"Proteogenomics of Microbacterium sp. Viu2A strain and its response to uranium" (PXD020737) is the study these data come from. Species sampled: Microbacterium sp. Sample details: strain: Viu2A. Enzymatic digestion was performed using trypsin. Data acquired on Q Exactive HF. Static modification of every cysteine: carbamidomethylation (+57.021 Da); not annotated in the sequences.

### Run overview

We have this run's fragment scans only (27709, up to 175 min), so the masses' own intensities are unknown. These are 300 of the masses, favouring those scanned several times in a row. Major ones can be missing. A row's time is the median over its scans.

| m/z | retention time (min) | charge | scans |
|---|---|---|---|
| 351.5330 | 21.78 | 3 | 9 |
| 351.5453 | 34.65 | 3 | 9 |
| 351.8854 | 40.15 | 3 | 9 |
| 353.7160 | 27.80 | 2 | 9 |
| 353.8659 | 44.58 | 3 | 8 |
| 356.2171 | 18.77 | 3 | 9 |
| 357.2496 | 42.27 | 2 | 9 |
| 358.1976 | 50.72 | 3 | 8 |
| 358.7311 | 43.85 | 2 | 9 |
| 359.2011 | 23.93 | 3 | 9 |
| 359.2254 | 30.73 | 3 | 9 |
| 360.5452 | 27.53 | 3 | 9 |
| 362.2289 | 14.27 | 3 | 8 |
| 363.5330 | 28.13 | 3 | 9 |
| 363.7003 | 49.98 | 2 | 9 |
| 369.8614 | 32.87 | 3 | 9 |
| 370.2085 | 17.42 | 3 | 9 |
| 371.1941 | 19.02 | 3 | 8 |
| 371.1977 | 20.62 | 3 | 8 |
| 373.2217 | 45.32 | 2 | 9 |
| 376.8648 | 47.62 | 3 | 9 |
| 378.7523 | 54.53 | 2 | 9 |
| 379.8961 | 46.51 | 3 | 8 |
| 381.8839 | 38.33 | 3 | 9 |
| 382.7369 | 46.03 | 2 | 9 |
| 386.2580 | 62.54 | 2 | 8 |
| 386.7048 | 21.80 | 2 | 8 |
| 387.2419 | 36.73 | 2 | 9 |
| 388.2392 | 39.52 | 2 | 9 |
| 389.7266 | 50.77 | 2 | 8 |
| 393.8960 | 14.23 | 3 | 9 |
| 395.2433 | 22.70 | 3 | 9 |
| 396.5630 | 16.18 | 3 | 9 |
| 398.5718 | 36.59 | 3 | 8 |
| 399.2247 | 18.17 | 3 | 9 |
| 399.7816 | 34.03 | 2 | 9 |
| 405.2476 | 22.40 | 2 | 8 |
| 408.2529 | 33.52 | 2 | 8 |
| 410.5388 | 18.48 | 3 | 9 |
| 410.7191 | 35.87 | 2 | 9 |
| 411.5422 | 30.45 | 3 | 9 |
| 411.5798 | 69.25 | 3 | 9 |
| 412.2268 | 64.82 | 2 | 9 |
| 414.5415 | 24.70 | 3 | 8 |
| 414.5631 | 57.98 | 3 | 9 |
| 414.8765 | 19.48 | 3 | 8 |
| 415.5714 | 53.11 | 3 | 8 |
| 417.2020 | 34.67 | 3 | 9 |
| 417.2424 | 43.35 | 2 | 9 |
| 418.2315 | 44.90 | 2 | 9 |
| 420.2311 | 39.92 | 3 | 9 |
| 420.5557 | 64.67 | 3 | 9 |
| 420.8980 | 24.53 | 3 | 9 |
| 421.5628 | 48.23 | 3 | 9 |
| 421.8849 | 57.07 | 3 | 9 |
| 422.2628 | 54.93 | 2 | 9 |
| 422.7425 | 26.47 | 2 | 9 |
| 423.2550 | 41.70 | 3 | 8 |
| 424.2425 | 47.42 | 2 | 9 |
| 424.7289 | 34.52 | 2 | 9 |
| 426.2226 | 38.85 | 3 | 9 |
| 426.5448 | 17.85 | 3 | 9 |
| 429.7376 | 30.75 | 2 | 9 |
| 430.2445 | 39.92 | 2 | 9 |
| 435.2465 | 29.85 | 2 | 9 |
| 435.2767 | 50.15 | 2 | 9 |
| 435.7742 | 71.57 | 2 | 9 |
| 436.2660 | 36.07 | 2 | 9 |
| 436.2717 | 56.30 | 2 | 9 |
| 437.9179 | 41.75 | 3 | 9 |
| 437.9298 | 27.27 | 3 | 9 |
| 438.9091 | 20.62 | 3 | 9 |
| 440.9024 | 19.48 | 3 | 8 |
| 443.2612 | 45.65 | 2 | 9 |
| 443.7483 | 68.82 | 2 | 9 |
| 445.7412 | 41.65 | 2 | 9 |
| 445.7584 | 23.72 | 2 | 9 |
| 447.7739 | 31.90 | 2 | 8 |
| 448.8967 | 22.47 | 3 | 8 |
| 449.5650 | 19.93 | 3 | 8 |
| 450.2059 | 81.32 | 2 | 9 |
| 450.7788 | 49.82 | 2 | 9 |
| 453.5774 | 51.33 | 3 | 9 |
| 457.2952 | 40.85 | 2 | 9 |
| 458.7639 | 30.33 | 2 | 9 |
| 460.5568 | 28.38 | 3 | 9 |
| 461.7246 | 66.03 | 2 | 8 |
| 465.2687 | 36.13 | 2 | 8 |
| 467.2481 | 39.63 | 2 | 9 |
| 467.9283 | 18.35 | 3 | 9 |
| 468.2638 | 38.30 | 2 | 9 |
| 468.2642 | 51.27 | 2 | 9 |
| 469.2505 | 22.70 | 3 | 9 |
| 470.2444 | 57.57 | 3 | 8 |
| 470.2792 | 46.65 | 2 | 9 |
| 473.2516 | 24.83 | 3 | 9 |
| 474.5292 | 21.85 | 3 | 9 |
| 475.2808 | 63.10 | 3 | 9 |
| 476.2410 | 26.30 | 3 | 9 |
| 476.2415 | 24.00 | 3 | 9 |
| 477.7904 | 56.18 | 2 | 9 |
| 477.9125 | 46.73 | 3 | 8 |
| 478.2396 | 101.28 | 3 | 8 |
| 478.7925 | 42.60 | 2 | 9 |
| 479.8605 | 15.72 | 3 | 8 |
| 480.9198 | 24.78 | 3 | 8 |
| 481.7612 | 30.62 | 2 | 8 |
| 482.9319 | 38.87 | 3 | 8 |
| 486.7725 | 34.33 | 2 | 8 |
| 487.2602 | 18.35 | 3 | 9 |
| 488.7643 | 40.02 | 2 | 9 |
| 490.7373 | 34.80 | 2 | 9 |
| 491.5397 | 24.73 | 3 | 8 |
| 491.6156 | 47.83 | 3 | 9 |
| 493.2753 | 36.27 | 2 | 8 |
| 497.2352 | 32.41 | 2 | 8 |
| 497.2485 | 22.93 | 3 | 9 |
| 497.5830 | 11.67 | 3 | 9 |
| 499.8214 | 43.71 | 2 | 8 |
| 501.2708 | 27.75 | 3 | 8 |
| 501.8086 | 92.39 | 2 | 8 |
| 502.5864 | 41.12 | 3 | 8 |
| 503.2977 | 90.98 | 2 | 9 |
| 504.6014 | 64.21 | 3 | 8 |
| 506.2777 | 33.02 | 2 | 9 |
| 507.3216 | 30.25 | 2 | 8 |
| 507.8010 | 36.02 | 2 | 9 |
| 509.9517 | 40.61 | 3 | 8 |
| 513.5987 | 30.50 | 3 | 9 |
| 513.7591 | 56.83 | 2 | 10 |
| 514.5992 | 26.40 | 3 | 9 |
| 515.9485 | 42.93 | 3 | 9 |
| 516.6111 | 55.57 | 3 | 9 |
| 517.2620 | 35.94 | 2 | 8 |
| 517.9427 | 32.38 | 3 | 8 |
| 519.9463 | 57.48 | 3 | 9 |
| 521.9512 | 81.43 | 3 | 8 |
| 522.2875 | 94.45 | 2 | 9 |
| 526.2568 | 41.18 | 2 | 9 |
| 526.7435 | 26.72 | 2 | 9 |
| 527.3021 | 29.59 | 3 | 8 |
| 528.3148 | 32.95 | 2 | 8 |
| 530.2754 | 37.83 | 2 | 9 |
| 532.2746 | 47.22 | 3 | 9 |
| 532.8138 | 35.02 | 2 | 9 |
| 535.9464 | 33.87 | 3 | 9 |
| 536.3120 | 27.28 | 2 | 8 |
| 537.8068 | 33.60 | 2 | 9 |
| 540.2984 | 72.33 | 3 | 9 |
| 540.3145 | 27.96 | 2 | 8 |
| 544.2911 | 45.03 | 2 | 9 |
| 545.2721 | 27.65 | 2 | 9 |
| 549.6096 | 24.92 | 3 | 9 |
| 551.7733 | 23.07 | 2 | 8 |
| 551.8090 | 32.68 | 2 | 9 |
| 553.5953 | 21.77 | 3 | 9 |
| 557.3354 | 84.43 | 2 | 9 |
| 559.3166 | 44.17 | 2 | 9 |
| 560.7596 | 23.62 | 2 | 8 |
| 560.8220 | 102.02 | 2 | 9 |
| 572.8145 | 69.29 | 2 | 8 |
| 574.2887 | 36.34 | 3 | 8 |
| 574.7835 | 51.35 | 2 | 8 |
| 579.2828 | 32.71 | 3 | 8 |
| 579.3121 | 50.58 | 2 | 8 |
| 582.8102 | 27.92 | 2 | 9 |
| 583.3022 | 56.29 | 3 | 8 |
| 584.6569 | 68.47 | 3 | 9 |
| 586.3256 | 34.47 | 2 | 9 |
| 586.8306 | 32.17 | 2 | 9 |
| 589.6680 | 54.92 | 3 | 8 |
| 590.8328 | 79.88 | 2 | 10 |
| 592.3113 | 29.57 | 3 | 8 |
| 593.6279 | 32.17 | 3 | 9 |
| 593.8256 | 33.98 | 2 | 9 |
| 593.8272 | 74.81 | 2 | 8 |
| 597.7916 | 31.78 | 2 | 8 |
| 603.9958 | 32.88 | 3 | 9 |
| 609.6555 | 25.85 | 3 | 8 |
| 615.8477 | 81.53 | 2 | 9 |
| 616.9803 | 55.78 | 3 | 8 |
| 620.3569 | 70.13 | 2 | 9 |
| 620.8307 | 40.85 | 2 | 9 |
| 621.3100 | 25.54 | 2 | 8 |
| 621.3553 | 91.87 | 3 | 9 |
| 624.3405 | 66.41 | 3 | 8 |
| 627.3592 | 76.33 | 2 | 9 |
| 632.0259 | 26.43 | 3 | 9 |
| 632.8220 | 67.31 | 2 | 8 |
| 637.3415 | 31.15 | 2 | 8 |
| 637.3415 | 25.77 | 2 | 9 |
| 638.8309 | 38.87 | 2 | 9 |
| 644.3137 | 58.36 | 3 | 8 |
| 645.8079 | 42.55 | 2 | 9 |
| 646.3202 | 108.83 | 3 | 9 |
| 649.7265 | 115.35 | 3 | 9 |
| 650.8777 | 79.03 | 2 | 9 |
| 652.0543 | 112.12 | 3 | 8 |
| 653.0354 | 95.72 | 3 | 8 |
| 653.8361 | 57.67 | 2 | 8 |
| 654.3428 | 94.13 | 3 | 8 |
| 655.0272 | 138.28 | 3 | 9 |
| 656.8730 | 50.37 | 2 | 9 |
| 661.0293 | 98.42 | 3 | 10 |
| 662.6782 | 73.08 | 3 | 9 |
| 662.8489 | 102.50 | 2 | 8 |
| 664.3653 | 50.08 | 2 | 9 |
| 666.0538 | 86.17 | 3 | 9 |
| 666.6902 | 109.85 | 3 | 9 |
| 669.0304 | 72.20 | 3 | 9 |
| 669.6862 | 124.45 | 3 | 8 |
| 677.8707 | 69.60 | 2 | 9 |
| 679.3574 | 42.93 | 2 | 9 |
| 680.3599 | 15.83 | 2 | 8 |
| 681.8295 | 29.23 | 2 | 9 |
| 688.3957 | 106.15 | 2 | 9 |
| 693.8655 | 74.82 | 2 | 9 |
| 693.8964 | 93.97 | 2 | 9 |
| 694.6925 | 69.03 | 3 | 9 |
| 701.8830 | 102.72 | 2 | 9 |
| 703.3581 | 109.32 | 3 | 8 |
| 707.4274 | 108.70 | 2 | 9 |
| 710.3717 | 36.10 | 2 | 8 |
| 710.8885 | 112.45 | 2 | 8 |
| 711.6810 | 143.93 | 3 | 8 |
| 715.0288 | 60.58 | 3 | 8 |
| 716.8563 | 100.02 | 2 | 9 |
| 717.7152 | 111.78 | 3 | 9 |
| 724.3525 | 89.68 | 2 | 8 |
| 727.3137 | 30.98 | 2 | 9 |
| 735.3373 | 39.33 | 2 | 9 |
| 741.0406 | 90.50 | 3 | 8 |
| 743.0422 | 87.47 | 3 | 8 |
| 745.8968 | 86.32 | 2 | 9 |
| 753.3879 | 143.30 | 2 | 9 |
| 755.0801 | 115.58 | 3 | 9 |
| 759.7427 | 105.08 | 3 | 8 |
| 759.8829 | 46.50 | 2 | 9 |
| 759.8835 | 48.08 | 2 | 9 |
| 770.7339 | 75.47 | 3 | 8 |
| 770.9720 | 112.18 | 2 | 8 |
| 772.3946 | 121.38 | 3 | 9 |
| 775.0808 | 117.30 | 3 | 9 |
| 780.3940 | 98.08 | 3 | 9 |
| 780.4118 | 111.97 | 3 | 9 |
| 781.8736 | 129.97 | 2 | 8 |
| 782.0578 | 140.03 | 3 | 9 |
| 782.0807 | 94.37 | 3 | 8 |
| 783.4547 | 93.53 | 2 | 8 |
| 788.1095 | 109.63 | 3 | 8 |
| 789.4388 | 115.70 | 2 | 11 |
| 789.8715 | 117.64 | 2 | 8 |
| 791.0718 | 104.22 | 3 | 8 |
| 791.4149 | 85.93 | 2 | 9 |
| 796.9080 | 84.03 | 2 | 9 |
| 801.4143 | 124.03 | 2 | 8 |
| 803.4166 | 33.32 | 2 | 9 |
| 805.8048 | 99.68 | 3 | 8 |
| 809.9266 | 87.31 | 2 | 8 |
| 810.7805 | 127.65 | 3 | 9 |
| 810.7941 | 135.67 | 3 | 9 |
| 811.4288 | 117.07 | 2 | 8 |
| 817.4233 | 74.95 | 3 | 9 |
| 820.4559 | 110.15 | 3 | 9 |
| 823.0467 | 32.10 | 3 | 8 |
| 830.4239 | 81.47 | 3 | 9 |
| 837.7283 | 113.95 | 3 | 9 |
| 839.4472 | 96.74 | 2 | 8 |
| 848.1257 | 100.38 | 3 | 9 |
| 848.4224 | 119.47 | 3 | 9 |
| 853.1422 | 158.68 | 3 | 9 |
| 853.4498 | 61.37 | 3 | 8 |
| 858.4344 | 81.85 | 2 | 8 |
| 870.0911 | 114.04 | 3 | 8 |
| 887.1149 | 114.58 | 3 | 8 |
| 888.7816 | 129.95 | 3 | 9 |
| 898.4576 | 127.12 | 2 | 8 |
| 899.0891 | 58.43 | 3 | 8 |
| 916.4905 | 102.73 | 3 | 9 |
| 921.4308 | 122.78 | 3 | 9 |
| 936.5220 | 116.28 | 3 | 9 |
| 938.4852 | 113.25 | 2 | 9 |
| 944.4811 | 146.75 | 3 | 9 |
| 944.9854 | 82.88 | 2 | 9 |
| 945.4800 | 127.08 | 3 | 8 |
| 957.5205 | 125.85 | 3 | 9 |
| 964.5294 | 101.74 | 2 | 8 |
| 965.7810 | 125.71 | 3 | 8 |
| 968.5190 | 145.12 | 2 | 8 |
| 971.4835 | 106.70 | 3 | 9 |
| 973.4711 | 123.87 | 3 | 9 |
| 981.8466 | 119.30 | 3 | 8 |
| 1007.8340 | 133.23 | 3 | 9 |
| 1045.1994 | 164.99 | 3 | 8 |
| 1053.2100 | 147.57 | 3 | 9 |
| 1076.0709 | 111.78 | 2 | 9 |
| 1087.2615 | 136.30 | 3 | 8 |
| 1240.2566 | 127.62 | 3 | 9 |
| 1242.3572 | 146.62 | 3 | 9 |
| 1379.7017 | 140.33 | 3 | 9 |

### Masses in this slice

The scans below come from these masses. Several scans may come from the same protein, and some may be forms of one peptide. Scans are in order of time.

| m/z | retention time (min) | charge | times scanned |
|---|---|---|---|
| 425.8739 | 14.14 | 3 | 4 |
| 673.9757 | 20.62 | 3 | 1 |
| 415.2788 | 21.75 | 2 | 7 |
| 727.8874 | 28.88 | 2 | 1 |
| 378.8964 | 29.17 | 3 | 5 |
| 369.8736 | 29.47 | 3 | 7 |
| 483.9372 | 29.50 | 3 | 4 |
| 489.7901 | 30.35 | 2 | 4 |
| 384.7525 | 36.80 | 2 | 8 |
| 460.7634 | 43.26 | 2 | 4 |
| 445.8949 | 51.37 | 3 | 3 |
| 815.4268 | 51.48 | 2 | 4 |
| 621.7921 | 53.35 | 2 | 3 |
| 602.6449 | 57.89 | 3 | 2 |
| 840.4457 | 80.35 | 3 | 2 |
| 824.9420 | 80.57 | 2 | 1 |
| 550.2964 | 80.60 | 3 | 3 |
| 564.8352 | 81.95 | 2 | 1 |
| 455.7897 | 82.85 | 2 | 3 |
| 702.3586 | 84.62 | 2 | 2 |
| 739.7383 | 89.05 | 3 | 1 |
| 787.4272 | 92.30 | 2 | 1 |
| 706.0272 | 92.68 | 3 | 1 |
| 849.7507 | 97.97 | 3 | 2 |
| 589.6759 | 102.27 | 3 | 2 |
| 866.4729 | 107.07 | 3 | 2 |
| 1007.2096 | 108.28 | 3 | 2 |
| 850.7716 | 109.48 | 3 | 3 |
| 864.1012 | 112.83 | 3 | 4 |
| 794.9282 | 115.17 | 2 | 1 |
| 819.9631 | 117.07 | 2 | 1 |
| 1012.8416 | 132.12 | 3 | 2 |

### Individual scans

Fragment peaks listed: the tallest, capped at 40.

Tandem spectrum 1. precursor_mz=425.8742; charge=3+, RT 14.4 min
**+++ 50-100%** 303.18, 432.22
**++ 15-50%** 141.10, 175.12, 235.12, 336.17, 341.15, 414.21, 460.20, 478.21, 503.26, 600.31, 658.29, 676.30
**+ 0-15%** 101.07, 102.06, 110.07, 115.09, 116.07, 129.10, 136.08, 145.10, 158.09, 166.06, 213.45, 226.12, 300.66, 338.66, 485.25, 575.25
Possible identities:
1. TPHPQDPAEGAR [very strong, 99%]
Peak assignments: y4+ 432.22, y3+ 303.18, b6+ 676.30, y5+ 503.26, y1+ 175.12, int(PH) 235.12, int(HPQD) 478.21, y6+ 600.31, int(PQD) 341.15, b3+ 336.17, y4-H2O+ 414.21, b6-H2O+ 658.29, imm. H 110.07, b6++ 338.66, imm. E 102.06, int(PHPQD) 575.25, y1-NH3+ 158.09, int(PQ) 226.12, y5-H2O+ 485.25, y6++ 300.66, imm. Q 101.07

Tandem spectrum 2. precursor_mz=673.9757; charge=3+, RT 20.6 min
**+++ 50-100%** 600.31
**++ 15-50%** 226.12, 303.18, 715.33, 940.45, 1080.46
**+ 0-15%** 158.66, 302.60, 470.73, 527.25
Relative to scan 1, the neutral mass is about 744.30 Da heavier. The peaks in common include scan 1's y3+ and y6+. Shifted by that mass: that scan's b3+ to 1080.46 (b9+ here).
Possible identities:
1. DENTERTPHPQDPAEGAR [weak, 60%]
2. anything else [weak, 40%]
Peak assignments: y6+ 600.31, b9+ 1080.46, y3+ 303.18, y7+ 715.33, int(PQ) 226.12, y9+ 940.45, y9++ 470.73

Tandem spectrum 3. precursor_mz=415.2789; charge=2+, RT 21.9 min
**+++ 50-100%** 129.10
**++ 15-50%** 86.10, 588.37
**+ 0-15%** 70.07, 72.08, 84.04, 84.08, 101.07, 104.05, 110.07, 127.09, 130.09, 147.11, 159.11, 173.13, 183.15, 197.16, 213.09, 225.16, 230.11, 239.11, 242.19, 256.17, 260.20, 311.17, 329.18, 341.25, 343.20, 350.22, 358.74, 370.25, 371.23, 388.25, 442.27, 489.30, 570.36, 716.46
Possible identities:
1. LKVTQIK [very strong, 99%]
Peak assignments: y1-H2O+ 129.10, y5+ 588.37, imm. L/I 86.10, imm. K-NH3 84.08, y4+ 489.30, imm. V 72.08, y1+ 147.11, y2+ 260.20, int(VTQ) 329.18, int(VTQ-H2O) 311.17, y1-NH3+ 130.09, b2+ 242.19, y6++ 358.74, int(TQ) 230.11, imm. Q 101.07, y6-NH3++ 350.22, b5+ 570.36, b3+ 341.25, y3-H2O+ 370.25, y3+ 388.25, imm. Q-NH3 84.04, y6+ 716.46, b2-NH3+ 225.16, y3-NH3+ 371.23, int(TQI) 343.20, int(VTQI) 442.27

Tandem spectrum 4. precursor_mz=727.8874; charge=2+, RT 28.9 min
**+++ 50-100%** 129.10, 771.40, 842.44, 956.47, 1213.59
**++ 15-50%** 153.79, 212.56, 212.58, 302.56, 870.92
Possible identities:
1. KLEQNAPQELER [strong, 90%]
Peak assignments: y6+ 771.40, y10+ 1213.59, y7+ 842.44, y8+ 956.47

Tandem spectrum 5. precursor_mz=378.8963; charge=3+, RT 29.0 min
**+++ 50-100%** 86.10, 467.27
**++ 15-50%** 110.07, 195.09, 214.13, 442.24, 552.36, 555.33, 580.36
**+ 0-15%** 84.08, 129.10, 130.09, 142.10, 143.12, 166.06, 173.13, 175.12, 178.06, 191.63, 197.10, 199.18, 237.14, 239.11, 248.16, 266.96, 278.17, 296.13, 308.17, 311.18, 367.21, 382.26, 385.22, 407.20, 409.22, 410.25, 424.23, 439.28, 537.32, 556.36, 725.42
Possible identities:
1. RGPVGLIGHTK [very strong, 99%]
Peak assignments: imm. L/I 86.10, b5+ 467.27, y4+ 442.24, b2+ 214.13, b6+ 580.36, y5+ 555.33, a6+ 552.36, imm. H 110.07, int(GH) 195.09, y4-H2O+ 424.23, b4+ 410.25, y2+ 248.16, a5+ 439.28, a4+ 382.26, int(IGH) 308.17, y1-H2O+ 129.10, y7+ 725.42, imm. K-NH3 84.08, int(GHT) 296.13, int(IGHT) 409.22, y3+ 385.22, y5-H2O+ 537.32, y5++ 278.17, int(HT) 239.11, b3+ 311.18, y1-NH3+ 130.09, y3-H2O+ 367.21, b2-NH3+ 197.10

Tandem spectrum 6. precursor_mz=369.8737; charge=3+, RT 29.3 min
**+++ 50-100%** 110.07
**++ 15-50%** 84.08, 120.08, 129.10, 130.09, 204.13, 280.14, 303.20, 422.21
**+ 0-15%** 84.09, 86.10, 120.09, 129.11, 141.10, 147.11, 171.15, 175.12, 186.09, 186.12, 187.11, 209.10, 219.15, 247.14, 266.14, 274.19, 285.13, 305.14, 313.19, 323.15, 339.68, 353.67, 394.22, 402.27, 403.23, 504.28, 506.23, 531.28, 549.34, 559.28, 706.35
Possible identities:
1. HANVHFVVGK [very strong, 99%]
Peak assignments: imm. H 110.07, imm. F 120.08, imm. K-NH3 84.08, y1-H2O+ 129.10, y2+ 204.13, b4+ 422.21, b5++ 280.14, y1-NH3+ 130.09, y3+ 303.20, b5+ 559.28, b6++ 353.67, b2+ 209.10, y1+ 147.11, b3+ 323.15, b3-H2O+ 305.14, y2-H2O+ 186.12, a4+ 394.22, int(FV-CO) 219.15, y5+ 549.34, int(FV) 247.14, int(AN) 186.09, y4+ 402.27, a5+ 531.28, int(HF) 285.13, b6+ 706.35, y2-NH3+ 187.11

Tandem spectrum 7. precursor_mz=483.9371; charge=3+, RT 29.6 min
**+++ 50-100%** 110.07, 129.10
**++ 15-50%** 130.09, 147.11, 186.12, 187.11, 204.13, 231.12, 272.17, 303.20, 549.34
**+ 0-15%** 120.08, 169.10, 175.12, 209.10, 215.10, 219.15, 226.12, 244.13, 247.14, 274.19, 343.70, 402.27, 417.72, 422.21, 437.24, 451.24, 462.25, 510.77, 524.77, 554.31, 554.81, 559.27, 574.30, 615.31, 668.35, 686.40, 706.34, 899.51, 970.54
Against scan 6, this peptide measures about 342.19 Da heavier. The peaks in common include scan 6's y1+, y2+, y3+, y4+ and y5+. Moved by the same mass, divided by the ion's charge: that scan's b5++ to 451.24 (b8++ here), b6++ to 524.77 (b9++ here).
Possible identities:
1. VDKHANVHFVVGK [very strong, 99%]
Peak assignments: y1-H2O+ 129.10, imm. H 110.07, y2+ 204.13, y3+ 303.20, y1-NH3+ 130.09, y1+ 147.11, y5+ 549.34, a2+ 187.11, y2-H2O+ 186.12, imm. F 120.08, y4+ 402.27, y10++ isotope 554.81, y10++ 554.31, int(DK) 244.13, int(FV) 247.14, b9++ 524.77, b4-H2O+ 462.25, int(HA) 209.10, b8++ 451.24, y6+ 686.40, int(HANV) 422.21, y6++ 343.70, y9+ 970.54, y8+ 899.51, b10++ 574.30, b2+ 215.10

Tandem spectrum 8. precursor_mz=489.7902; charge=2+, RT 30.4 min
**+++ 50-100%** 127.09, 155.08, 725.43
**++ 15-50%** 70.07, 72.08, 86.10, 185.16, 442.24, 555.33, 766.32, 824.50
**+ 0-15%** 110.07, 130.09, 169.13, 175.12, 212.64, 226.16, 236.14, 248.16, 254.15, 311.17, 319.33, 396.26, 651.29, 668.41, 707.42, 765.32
Against scan 5, the neutral mass is about 156.10 Da lighter. The peaks in common include that scan's y2+, y4+, y5+ and y7+. Shifted by that mass: scan 5's b3+ to 155.08 (b2+ here), b4+ to 254.15 (b3+ here), b5+ to 311.17 (b4+ here).
Possible identities:
1. GPVGLIGHTK [very strong, 99%]
Peak assignments: b2+ 155.08, a2+ 127.09, y7+ 725.43, imm. V 72.08, imm. L/I 86.10, imm. P 70.07, y5+ 555.33, y8+ 824.50, y4+ 442.24, a3+ 226.16, b3+ 254.15, y7-H2O+ 707.42, y2+ 248.16, y6+ 668.41, b3-H2O+ 236.14, b4+ 311.17, y1-NH3+ 130.09, imm. H 110.07

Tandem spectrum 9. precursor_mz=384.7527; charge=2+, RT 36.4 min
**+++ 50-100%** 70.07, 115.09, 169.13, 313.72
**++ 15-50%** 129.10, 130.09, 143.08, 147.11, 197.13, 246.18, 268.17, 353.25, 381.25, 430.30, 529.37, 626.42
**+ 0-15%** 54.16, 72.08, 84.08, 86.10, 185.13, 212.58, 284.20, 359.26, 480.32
Possible identities:
1. AAPVALVK [very strong, 99%]
Peak assignments: a2+ 115.09, y6++ 313.72, int(PV-CO) 169.13, imm. P 70.07, b2+ 143.08, y4+ 430.30, int(PVAL) 381.25, int(APV) 268.17, y1+ 147.11, int(PV) 197.13, y1-H2O+ 129.10, y5+ 529.37, y2+ 246.18, y1-NH3+ 130.09, y6+ 626.42, int(VAL) 284.20, int(AL) 185.13, int(PVALV) 480.32, imm. K-NH3 84.08, y3+ 359.26, imm. L/I 86.10, imm. V 72.08

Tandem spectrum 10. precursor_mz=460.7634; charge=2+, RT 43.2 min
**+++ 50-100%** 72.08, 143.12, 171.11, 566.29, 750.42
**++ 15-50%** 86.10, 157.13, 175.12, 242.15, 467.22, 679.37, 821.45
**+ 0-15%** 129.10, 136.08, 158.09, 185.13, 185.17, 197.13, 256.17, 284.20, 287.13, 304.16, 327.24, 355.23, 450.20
Possible identities:
1. VAALVYER [very strong, 99%]
Peak assignments: imm. V 72.08, b2+ 171.11, a2+ 143.12, y6+ 750.42, y4+ 566.29, y3+ 467.22, b3+ 242.15, y5+ 679.37, y1+ 175.12, imm. L/I 86.10, y7+ 821.45, int(AL-CO) 157.13, int(AL) 185.13, y3-NH3+ 450.20, int(AAL) 256.17, int(ALV) 284.20, b4+ 355.23, a4+ 327.24, y2-NH3+ 287.13, imm. Y 136.08, y2+ 304.16, y1-NH3+ 158.09

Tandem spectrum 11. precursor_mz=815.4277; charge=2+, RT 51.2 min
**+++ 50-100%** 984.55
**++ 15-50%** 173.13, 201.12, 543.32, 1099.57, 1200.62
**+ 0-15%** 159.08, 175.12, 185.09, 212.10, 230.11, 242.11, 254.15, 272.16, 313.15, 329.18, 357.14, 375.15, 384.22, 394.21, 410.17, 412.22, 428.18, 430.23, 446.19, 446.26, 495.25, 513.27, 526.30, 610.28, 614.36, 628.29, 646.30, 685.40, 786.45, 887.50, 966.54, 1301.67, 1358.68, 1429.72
Possible identities:
1. SLAGTTDPTTAAPGTIR [very strong, 99%]
Peak assignments: y10+ 984.55, y5+ 543.32, y12+ 1200.62, y11+ 1099.57, b2+ 201.12, a2+ 173.13, y6+ 614.36, y7+ 685.40, y14+ 1358.68, y8+ 786.45, y9+ 887.50, b3+ 272.16, y13+ 1301.67, b5-H2O+ 412.22, b6-H2O+ 513.27, y15+ 1429.72, b7-H2O+ 628.29, int(GTTD) 375.15, y5-NH3+ 526.30, y10-H2O+ 966.54, int(AGT) 230.11, int(GT) 159.08, y1+ 175.12, b4+ 329.18, b7+ 646.30, b5+ 430.23, b3-H2O+ 254.15, int(AGT-H2O) 212.10

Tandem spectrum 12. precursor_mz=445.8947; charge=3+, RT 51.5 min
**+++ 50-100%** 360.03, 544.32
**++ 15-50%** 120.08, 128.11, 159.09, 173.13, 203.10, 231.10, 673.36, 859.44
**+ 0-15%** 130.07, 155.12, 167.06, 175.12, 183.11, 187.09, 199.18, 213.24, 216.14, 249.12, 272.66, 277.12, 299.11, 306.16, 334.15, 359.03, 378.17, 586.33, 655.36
Possible identities:
1. VTEFWEPSKGR [strong, 90%]
Peak assignments: y5+ 544.32, imm. W 159.09, a2+ 173.13, y7+ 859.44, y6+ 673.36, imm. F 120.08, int(TE) 231.10, int(TE-CO) 203.10, int(EF-CO) 249.12, y1+ 175.12, int(FW) 334.15, int(SK) 216.14, int(FW-CO) 306.16, b2-H2O+ 183.11, y5++ 272.66, int(TEF) 378.17, int(EF) 277.12

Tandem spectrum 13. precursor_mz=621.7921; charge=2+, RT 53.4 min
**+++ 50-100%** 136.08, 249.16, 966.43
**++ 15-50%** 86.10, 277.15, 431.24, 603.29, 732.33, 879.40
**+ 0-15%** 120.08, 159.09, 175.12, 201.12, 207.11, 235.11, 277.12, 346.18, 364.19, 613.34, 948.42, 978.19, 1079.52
Possible identities:
1. YLSFEGDNAAR [very strong, 99%]
Peak assignments: y9+ 966.43, imm. Y 136.08, a2+ 249.16, y6+ 603.29, y7+ 732.33, b2+ 277.15, y8+ 879.40, y4+ 431.24, imm. L/I 86.10, int(SF-CO) 207.11, y1+ 175.12, imm. F 120.08, b3-H2O+ 346.18, int(SF) 235.11, y10+ 1079.52, b3+ 364.19, int(FE) 277.12, y9-H2O+ 948.42, int(LS) 201.12

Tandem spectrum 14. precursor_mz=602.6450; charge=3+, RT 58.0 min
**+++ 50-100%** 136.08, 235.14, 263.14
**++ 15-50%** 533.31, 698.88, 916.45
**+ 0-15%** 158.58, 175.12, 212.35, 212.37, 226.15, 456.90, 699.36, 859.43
Possible identities:
1. VYFPTGPKGPNDTGLSR [strong, 90%]
Peak assignments: a2+ 235.14, imm. Y 136.08, b2+ 263.14, y9+ 916.45, y14++ 698.88, y5+ 533.31, y1+ 175.12, y8+ 859.43, int(PK) 226.15

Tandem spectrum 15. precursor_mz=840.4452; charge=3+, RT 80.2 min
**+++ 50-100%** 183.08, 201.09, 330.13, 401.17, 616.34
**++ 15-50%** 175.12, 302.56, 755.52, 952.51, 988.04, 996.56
Possible identities:
1. (ac)-SAEAQPEVIVRPVRDVDAEALGR [weak, 60%]
2. anything else [weak, 40%]
Peak assignments: b3+ 330.13, b2+ 201.09, y6+ 616.34, b4+ 401.17, b2-H2O+ 183.08, y1+ 175.12

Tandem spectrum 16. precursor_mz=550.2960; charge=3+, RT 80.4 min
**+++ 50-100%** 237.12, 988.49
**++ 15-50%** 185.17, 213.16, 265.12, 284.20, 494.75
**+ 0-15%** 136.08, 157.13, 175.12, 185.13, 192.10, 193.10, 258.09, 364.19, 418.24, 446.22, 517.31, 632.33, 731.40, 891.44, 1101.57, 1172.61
Possible identities:
1. TYVIALPCVDVKDR [very strong, 99%]
Peak assignments: a2+ 237.12, y8+ 988.49, b2+ 265.12, y8++ 494.75, int(VIA) 284.20, int(VI) 213.16, int(VI-CO) 185.17, int(IA) 185.13, imm. Y 136.08, y7+ 891.44, y5+ 632.33, y4+ 517.31, int(IA-CO) 157.13, y1+ 175.12, y6+ 731.40, y10+ 1172.61, b3+ 364.19, int(PC) 258.09, y9+ 1101.57, y3+ 418.24, y7++ 446.22

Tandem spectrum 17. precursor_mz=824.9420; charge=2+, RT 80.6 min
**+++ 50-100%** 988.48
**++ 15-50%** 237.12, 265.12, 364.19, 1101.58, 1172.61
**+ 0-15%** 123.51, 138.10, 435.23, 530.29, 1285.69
Same neutral mass as scan 16, at another charge and at about the same time. Shared peaks include scan 16's b2+, b3+, y8+, y9+ and y10+.
Possible identities:
1. TYVIALPCVDVKDR [strong, 90%]
Peak assignments: y8+ 988.48, b2+ 265.12, y10+ 1172.61, y9+ 1101.58, b3+ 364.19, a2+ 237.12, y11+ 1285.69, b5-H2O+ 530.29

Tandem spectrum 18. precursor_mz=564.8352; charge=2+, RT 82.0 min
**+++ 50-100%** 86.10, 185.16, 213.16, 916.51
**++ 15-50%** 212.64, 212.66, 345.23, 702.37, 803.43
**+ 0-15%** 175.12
Possible identities:
1. LVITLEDGIR [strong, 85%]
2. LVITIEDGIR [very weak, 10%]
Peak assignments (best match): imm. L/I 86.10, a2+ 185.16, y8+ 916.51, b2+ 213.16, y7+ 803.43, y6+ 702.37, y3+ 345.23, y1+ 175.12

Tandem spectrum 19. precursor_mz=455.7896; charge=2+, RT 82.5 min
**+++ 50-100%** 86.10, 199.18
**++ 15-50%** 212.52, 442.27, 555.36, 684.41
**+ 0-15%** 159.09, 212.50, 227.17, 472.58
Possible identities:
1. ILELPGLR [strong, 90%]
Peak assignments: imm. L/I 86.10, a2+ 199.18, y6+ 684.41, y4+ 442.27, y5+ 555.36, b2+ 227.17

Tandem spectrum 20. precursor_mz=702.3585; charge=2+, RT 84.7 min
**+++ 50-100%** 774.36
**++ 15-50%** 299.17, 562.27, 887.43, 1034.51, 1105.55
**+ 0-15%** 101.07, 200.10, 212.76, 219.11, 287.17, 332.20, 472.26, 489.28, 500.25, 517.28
Possible identities:
1. LGQAFIPDLGGCR [strong, 90%]
Peak assignments: y7+ 774.36, y5+ 562.27, y9+ 1034.51, y8+ 887.43, b3+ 299.17, y10+ 1105.55, imm. Q 101.07, int(AF) 219.11, int(AFI) 332.20, b5+ 517.28, b5-NH3+ 500.25, a5+ 489.28, int(QA) 200.10

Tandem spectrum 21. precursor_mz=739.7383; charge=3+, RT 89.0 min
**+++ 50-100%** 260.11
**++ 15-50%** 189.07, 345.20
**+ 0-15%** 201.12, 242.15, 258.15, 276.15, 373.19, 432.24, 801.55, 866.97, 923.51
Possible identities:
1. MGAIISYEPNRVIVIEGVEK [strong, 90%]
Peak assignments: b3+ 260.11, b2+ 189.07, a4+ 345.20, b4+ 373.19, y2+ 276.15, y2-H2O+ 258.15, int(IS) 201.12, y4+ 432.24, int(GAI) 242.15

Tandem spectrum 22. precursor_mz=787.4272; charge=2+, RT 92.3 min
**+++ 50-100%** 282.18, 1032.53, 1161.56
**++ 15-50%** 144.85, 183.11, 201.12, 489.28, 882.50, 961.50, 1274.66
Possible identities:
1. VTVLEAEETLGGSIR [strong, 90%]
Peak assignments: y10+ 1032.53, y11+ 1161.56, b3-H2O+ 282.18, y12+ 1274.66, y9+ 961.50, b2-H2O+ 183.11, b2+ 201.12, y5+ 489.28

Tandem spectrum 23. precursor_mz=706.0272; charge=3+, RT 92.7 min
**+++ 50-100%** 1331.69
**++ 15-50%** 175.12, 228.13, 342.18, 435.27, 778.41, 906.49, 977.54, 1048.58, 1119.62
Possible identities:
1. GVIGGAGASDPDAAAKVEDLFR [strong, 90%]
Peak assignments: y12+ 1331.69, y3+ 435.27, y8+ 977.54, y6+ 778.41, y10+ 1119.62, int(IGG) 228.13, y9+ 1048.58, y7+ 906.49, y1+ 175.12

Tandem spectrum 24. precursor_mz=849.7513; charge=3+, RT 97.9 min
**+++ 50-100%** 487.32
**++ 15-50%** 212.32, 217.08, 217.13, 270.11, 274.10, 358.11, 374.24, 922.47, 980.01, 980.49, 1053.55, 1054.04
Possible identities:
1. ATDGPFDDSEANPVRPYIDLGGIK [weak, 60%]
2. anything else [weak, 40%]
Peak assignments: y5+ 487.32, b3-H2O+ 270.11, y18++ 980.01, y4+ 374.24, int(TD) 217.08, y17++ 922.47, int(TDG) 274.10

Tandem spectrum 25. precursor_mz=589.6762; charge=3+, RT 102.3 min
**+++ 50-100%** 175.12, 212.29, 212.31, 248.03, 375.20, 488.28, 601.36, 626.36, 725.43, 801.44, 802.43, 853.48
Possible identities:
1. KGAALNAVQIAEILAER [very strong, 99%]
Peak assignments: b8+ 725.43, b7+ 626.36, y7+ 801.44, b9+ 853.48, y1+ 175.12, y3+ 375.20, y5+ 601.36, y4+ 488.28

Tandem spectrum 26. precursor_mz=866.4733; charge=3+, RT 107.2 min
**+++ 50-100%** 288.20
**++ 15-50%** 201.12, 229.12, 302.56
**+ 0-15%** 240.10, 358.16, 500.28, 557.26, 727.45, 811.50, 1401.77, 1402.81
Possible identities:
1. DLEQAAVITGPTPLHGADIVVPDLR [strong, 90%]
Peak assignments: y2+ 288.20, a2+ 201.12, b2+ 229.12, y13+ 1401.77, y4+ 500.28, b5+ 557.26, b3+ 358.16, y7+ 811.50

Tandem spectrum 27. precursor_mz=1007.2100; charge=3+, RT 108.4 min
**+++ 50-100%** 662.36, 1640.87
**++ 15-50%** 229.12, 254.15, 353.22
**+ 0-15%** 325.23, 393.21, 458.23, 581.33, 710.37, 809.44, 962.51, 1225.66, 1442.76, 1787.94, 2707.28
Possible identities:
1. EVLSAAPGVVLDEVPTPLQAAGKDPSFVGR [weak, 60%]
2. anything else [weak, 40%]
Peak assignments: y6+ 662.36, y16+ 1640.87, int(PGV) 254.15, b2+ 229.12, int(PGVV) 353.22, int(PGVVLD) 581.33, y14+ 1442.76, y9+ 962.51

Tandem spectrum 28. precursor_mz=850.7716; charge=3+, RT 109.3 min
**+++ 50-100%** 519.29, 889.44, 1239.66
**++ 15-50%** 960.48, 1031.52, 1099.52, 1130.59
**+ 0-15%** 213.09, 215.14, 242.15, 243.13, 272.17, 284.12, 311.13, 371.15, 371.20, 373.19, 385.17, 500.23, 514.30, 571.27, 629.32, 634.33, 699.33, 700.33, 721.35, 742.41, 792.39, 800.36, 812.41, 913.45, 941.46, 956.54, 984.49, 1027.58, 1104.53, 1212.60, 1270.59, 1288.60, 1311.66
Possible identities: unknown
Part of the spectrum fits: GALEEAGALEYTTIVAAPASDPAGFK (3+, m/z 850.43): b3+ 242.15, b5+ 500.23, y5+ 519.29, b6+ 571.27, b8+ 699.33, y7+ 721.35, y8+ 792.39, y9+ 889.44, b10+ 941.46, y10+ 960.48, y11+ 1031.52

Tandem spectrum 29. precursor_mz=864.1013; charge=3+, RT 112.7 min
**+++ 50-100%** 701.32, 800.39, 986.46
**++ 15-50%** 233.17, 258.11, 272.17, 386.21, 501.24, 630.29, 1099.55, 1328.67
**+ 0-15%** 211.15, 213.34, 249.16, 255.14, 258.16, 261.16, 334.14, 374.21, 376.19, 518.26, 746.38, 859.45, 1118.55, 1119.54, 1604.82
Possible identities:
1. LFDAAVEKDEPLYLWVAEDNPR [very strong, 99%]
Peak assignments: y6+ 701.32, y7+ 800.39, y8+ 986.46, y3+ 386.21, y5+ 630.29, y9+ 1099.55, y2+ 272.17, b12+ 1328.67, y4+ 501.24, int(DAA) 258.11, a2+ 233.17, b3+ 376.19, b2+ 261.16, b14+ 1604.82, y2-NH3+ 255.14, b5+ 518.26, int(FDA) 334.14, b10+ 1118.55, b7+ 746.38, int(PLY) 374.21, int(PL) 211.15

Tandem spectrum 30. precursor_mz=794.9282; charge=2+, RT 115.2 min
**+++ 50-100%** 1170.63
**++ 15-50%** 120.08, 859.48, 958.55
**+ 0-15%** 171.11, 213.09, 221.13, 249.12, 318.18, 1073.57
Possible identities:
1. IGFTPDVGGTWLLGR [strong, 85%]
2. IGFTPDVGGSWLLAR [very weak, 5%]
Peak assignments (best match): y11+ 1170.63, imm. F 120.08, y8+ 859.48, y9+ 958.55, y10+ 1073.57, int(PD) 213.09, b2+ 171.11, int(FT) 249.12, int(FT-CO) 221.13, b3+ 318.18

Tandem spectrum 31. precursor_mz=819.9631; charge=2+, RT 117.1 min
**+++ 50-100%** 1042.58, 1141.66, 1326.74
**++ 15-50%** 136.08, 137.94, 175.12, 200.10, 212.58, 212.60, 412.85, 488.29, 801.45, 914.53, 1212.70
Against scan 25, the neutral mass is about 128.10 Da lighter. The peaks in common include that scan's y1+, y4+ and y7+.
Possible identities:
1. GAALNAVQIAEILAER [very strong, 99%]
Peak assignments: y9+ 1042.58, y12+ 1326.74, y10+ 1141.66, b3+ 200.10, y8+ 914.53, y7+ 801.45, y1+ 175.12, y11+ 1212.70, y4+ 488.29

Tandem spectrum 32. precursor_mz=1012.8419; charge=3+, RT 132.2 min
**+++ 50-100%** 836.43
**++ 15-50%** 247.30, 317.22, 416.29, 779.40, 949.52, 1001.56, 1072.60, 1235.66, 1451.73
Possible identities:
1. TVHAALDAGITTFDTADTYANTAAEVVLGK [strong, 90%]
Peak assignments: b9+ 836.43, y10+ 1001.56, y12+ 1235.66, y11+ 1072.60, y14+ 1451.73, y3+ 317.22, y4+ 416.29, b8+ 779.40

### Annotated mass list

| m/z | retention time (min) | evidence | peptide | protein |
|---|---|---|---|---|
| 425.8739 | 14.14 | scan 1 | TPHPQDPAEGAR | Uncharacterized protein (A0A4Y4B9H1) |
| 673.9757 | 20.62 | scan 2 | DENTERTPHPQDPAEGAR (uncertain) | Uncharacterized protein (A0A4Y4B9H1), if the peptide is right |
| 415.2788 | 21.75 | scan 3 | LKVTQIK | rpmD |
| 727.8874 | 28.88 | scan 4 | KLEQNAPQELER | Membrane protein (A0A4Y4B760) |
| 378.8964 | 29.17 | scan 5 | RGPVGLIGHTK | ferredoxin--NADP(+) reductase (A0AAJ5SKX8) |
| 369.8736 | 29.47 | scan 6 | HANVHFVVGK | rplA |
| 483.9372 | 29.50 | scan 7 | VDKHANVHFVVGK | rplA |
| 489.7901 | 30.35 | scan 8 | GPVGLIGHTK | ferredoxin--NADP(+) reductase (A0AAJ5SKX8) |
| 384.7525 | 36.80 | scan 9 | AAPVALVK | rpmF |
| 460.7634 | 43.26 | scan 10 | VAALVYER | ferredoxin--NADP(+) reductase (A0AAJ5SKX8) |
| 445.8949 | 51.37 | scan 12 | VTEFWEPSKGR | Pyridoxamine 5'-phosphate oxidase family protein (A0AAJ5V905) |
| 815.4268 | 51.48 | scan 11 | SLAGTTDPTTAAPGTIR | ndk |
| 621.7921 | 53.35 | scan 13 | YLSFEGDNAAR | tyrS |
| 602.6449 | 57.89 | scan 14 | VYFPTGPKGPNDTGLSR | Aldo/keto reductase family protein (A0ACD4B5G6) |
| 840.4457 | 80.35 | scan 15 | (ac)-SAEAQPEVIVRPVRDVDAEALGR (uncertain) | GNAT family N-acetyltransferase (A0AAD3ZYN5), if the peptide is right |
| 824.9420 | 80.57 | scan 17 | TYVIALPCVDVKDR | Ferredoxin family protein (A0ACD4B2L4) |
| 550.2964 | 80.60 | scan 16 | TYVIALPCVDVKDR | Ferredoxin family protein (A0ACD4B2L4) |
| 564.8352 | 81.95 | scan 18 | LVITLEDGIR | dxs2 |
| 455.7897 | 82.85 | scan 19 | ILELPGLR | asd |
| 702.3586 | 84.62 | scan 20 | LGQAFIPDLGGCR | murA |
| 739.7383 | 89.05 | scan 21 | MGAIISYEPNRVIVIEGVEK | murA |
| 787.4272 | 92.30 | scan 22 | VTVLEAEETLGGSIR | FAD-dependent oxidoreductase (A0AAD3ZYK8) |
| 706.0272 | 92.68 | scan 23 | GVIGGAGASDPDAAAKVEDLFR | DUF3710 domain-containing protein (A0AAD3X549) |
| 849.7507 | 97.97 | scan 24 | ATDGPFDDSEANPVRPYIDLGGIK (uncertain) | DUF3710 domain-containing protein (A0AAD3X549), if the peptide is right |
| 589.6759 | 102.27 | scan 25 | KGAALNAVQIAEILAER | asd |
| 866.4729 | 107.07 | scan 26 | DLEQAAVITGPTPLHGADIVVPDLR | murA |
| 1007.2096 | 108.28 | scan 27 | EVLSAAPGVVLDEVPTPLQAAGKDPSFVGR (uncertain) | asd, if the peptide is right |
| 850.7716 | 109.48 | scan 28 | no label | - |
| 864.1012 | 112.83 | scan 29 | LFDAAVEKDEPLYLWVAEDNPR | GNAT family N-acetyltransferase (A0AAD3ZYN5) |
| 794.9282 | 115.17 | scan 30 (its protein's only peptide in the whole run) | IGFTPDVGGTWLLGR | 3-hydroxyisobutyryl-CoA hydrolase (A0A4Y4B730) (rests on one peptide) |
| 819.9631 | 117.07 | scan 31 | GAALNAVQIAEILAER | asd |
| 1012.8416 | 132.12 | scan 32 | TVHAALDAGITTFDTADTYANTAAEVVLGK | Aldo/keto reductase family protein (A0ACD4B5G6) |

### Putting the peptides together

- Scans 5, 8 and 10: 3 peptides of ferredoxin--NADP(+) reductase (PWF71_13845, A0AAJ5SKX8, Microbacterium maritypicum). These scans cover residues 288-295 and 368-378 of its 457 residues.
- Scans 6 and 7: 2 peptides of 50S ribosomal protein L1 (rplA, A0ACD4B4H9, Microbacterium maritypicum). These scans cover residues 165-177 of its 229 residues.
- Scans 14 and 32: 2 peptides of Aldo/keto reductase family protein (NMQ05_16150, A0ACD4B5G6, Microbacterium maritypicum). These scans cover residues 37-66 and 82-98 of its 337 residues.
- Scans 19, 25 and 31: 3 peptides of Aspartate-semialdehyde dehydrogenase (asd, A0A4Y4B5W3, Microbacterium maritypicum). These scans cover residues 242-249 and 335-351 of its 356 residues. Scan 27 may belong here too.
- Scans 20, 21 and 26: 3 peptides of UDP-N-acetylglucosamine 1-carboxyvinyltransferase (murA, A0ACD4B1I0, Microbacterium maritypicum). These scans cover residues 126-138, 224-243 and 385-409 of its 455 residues.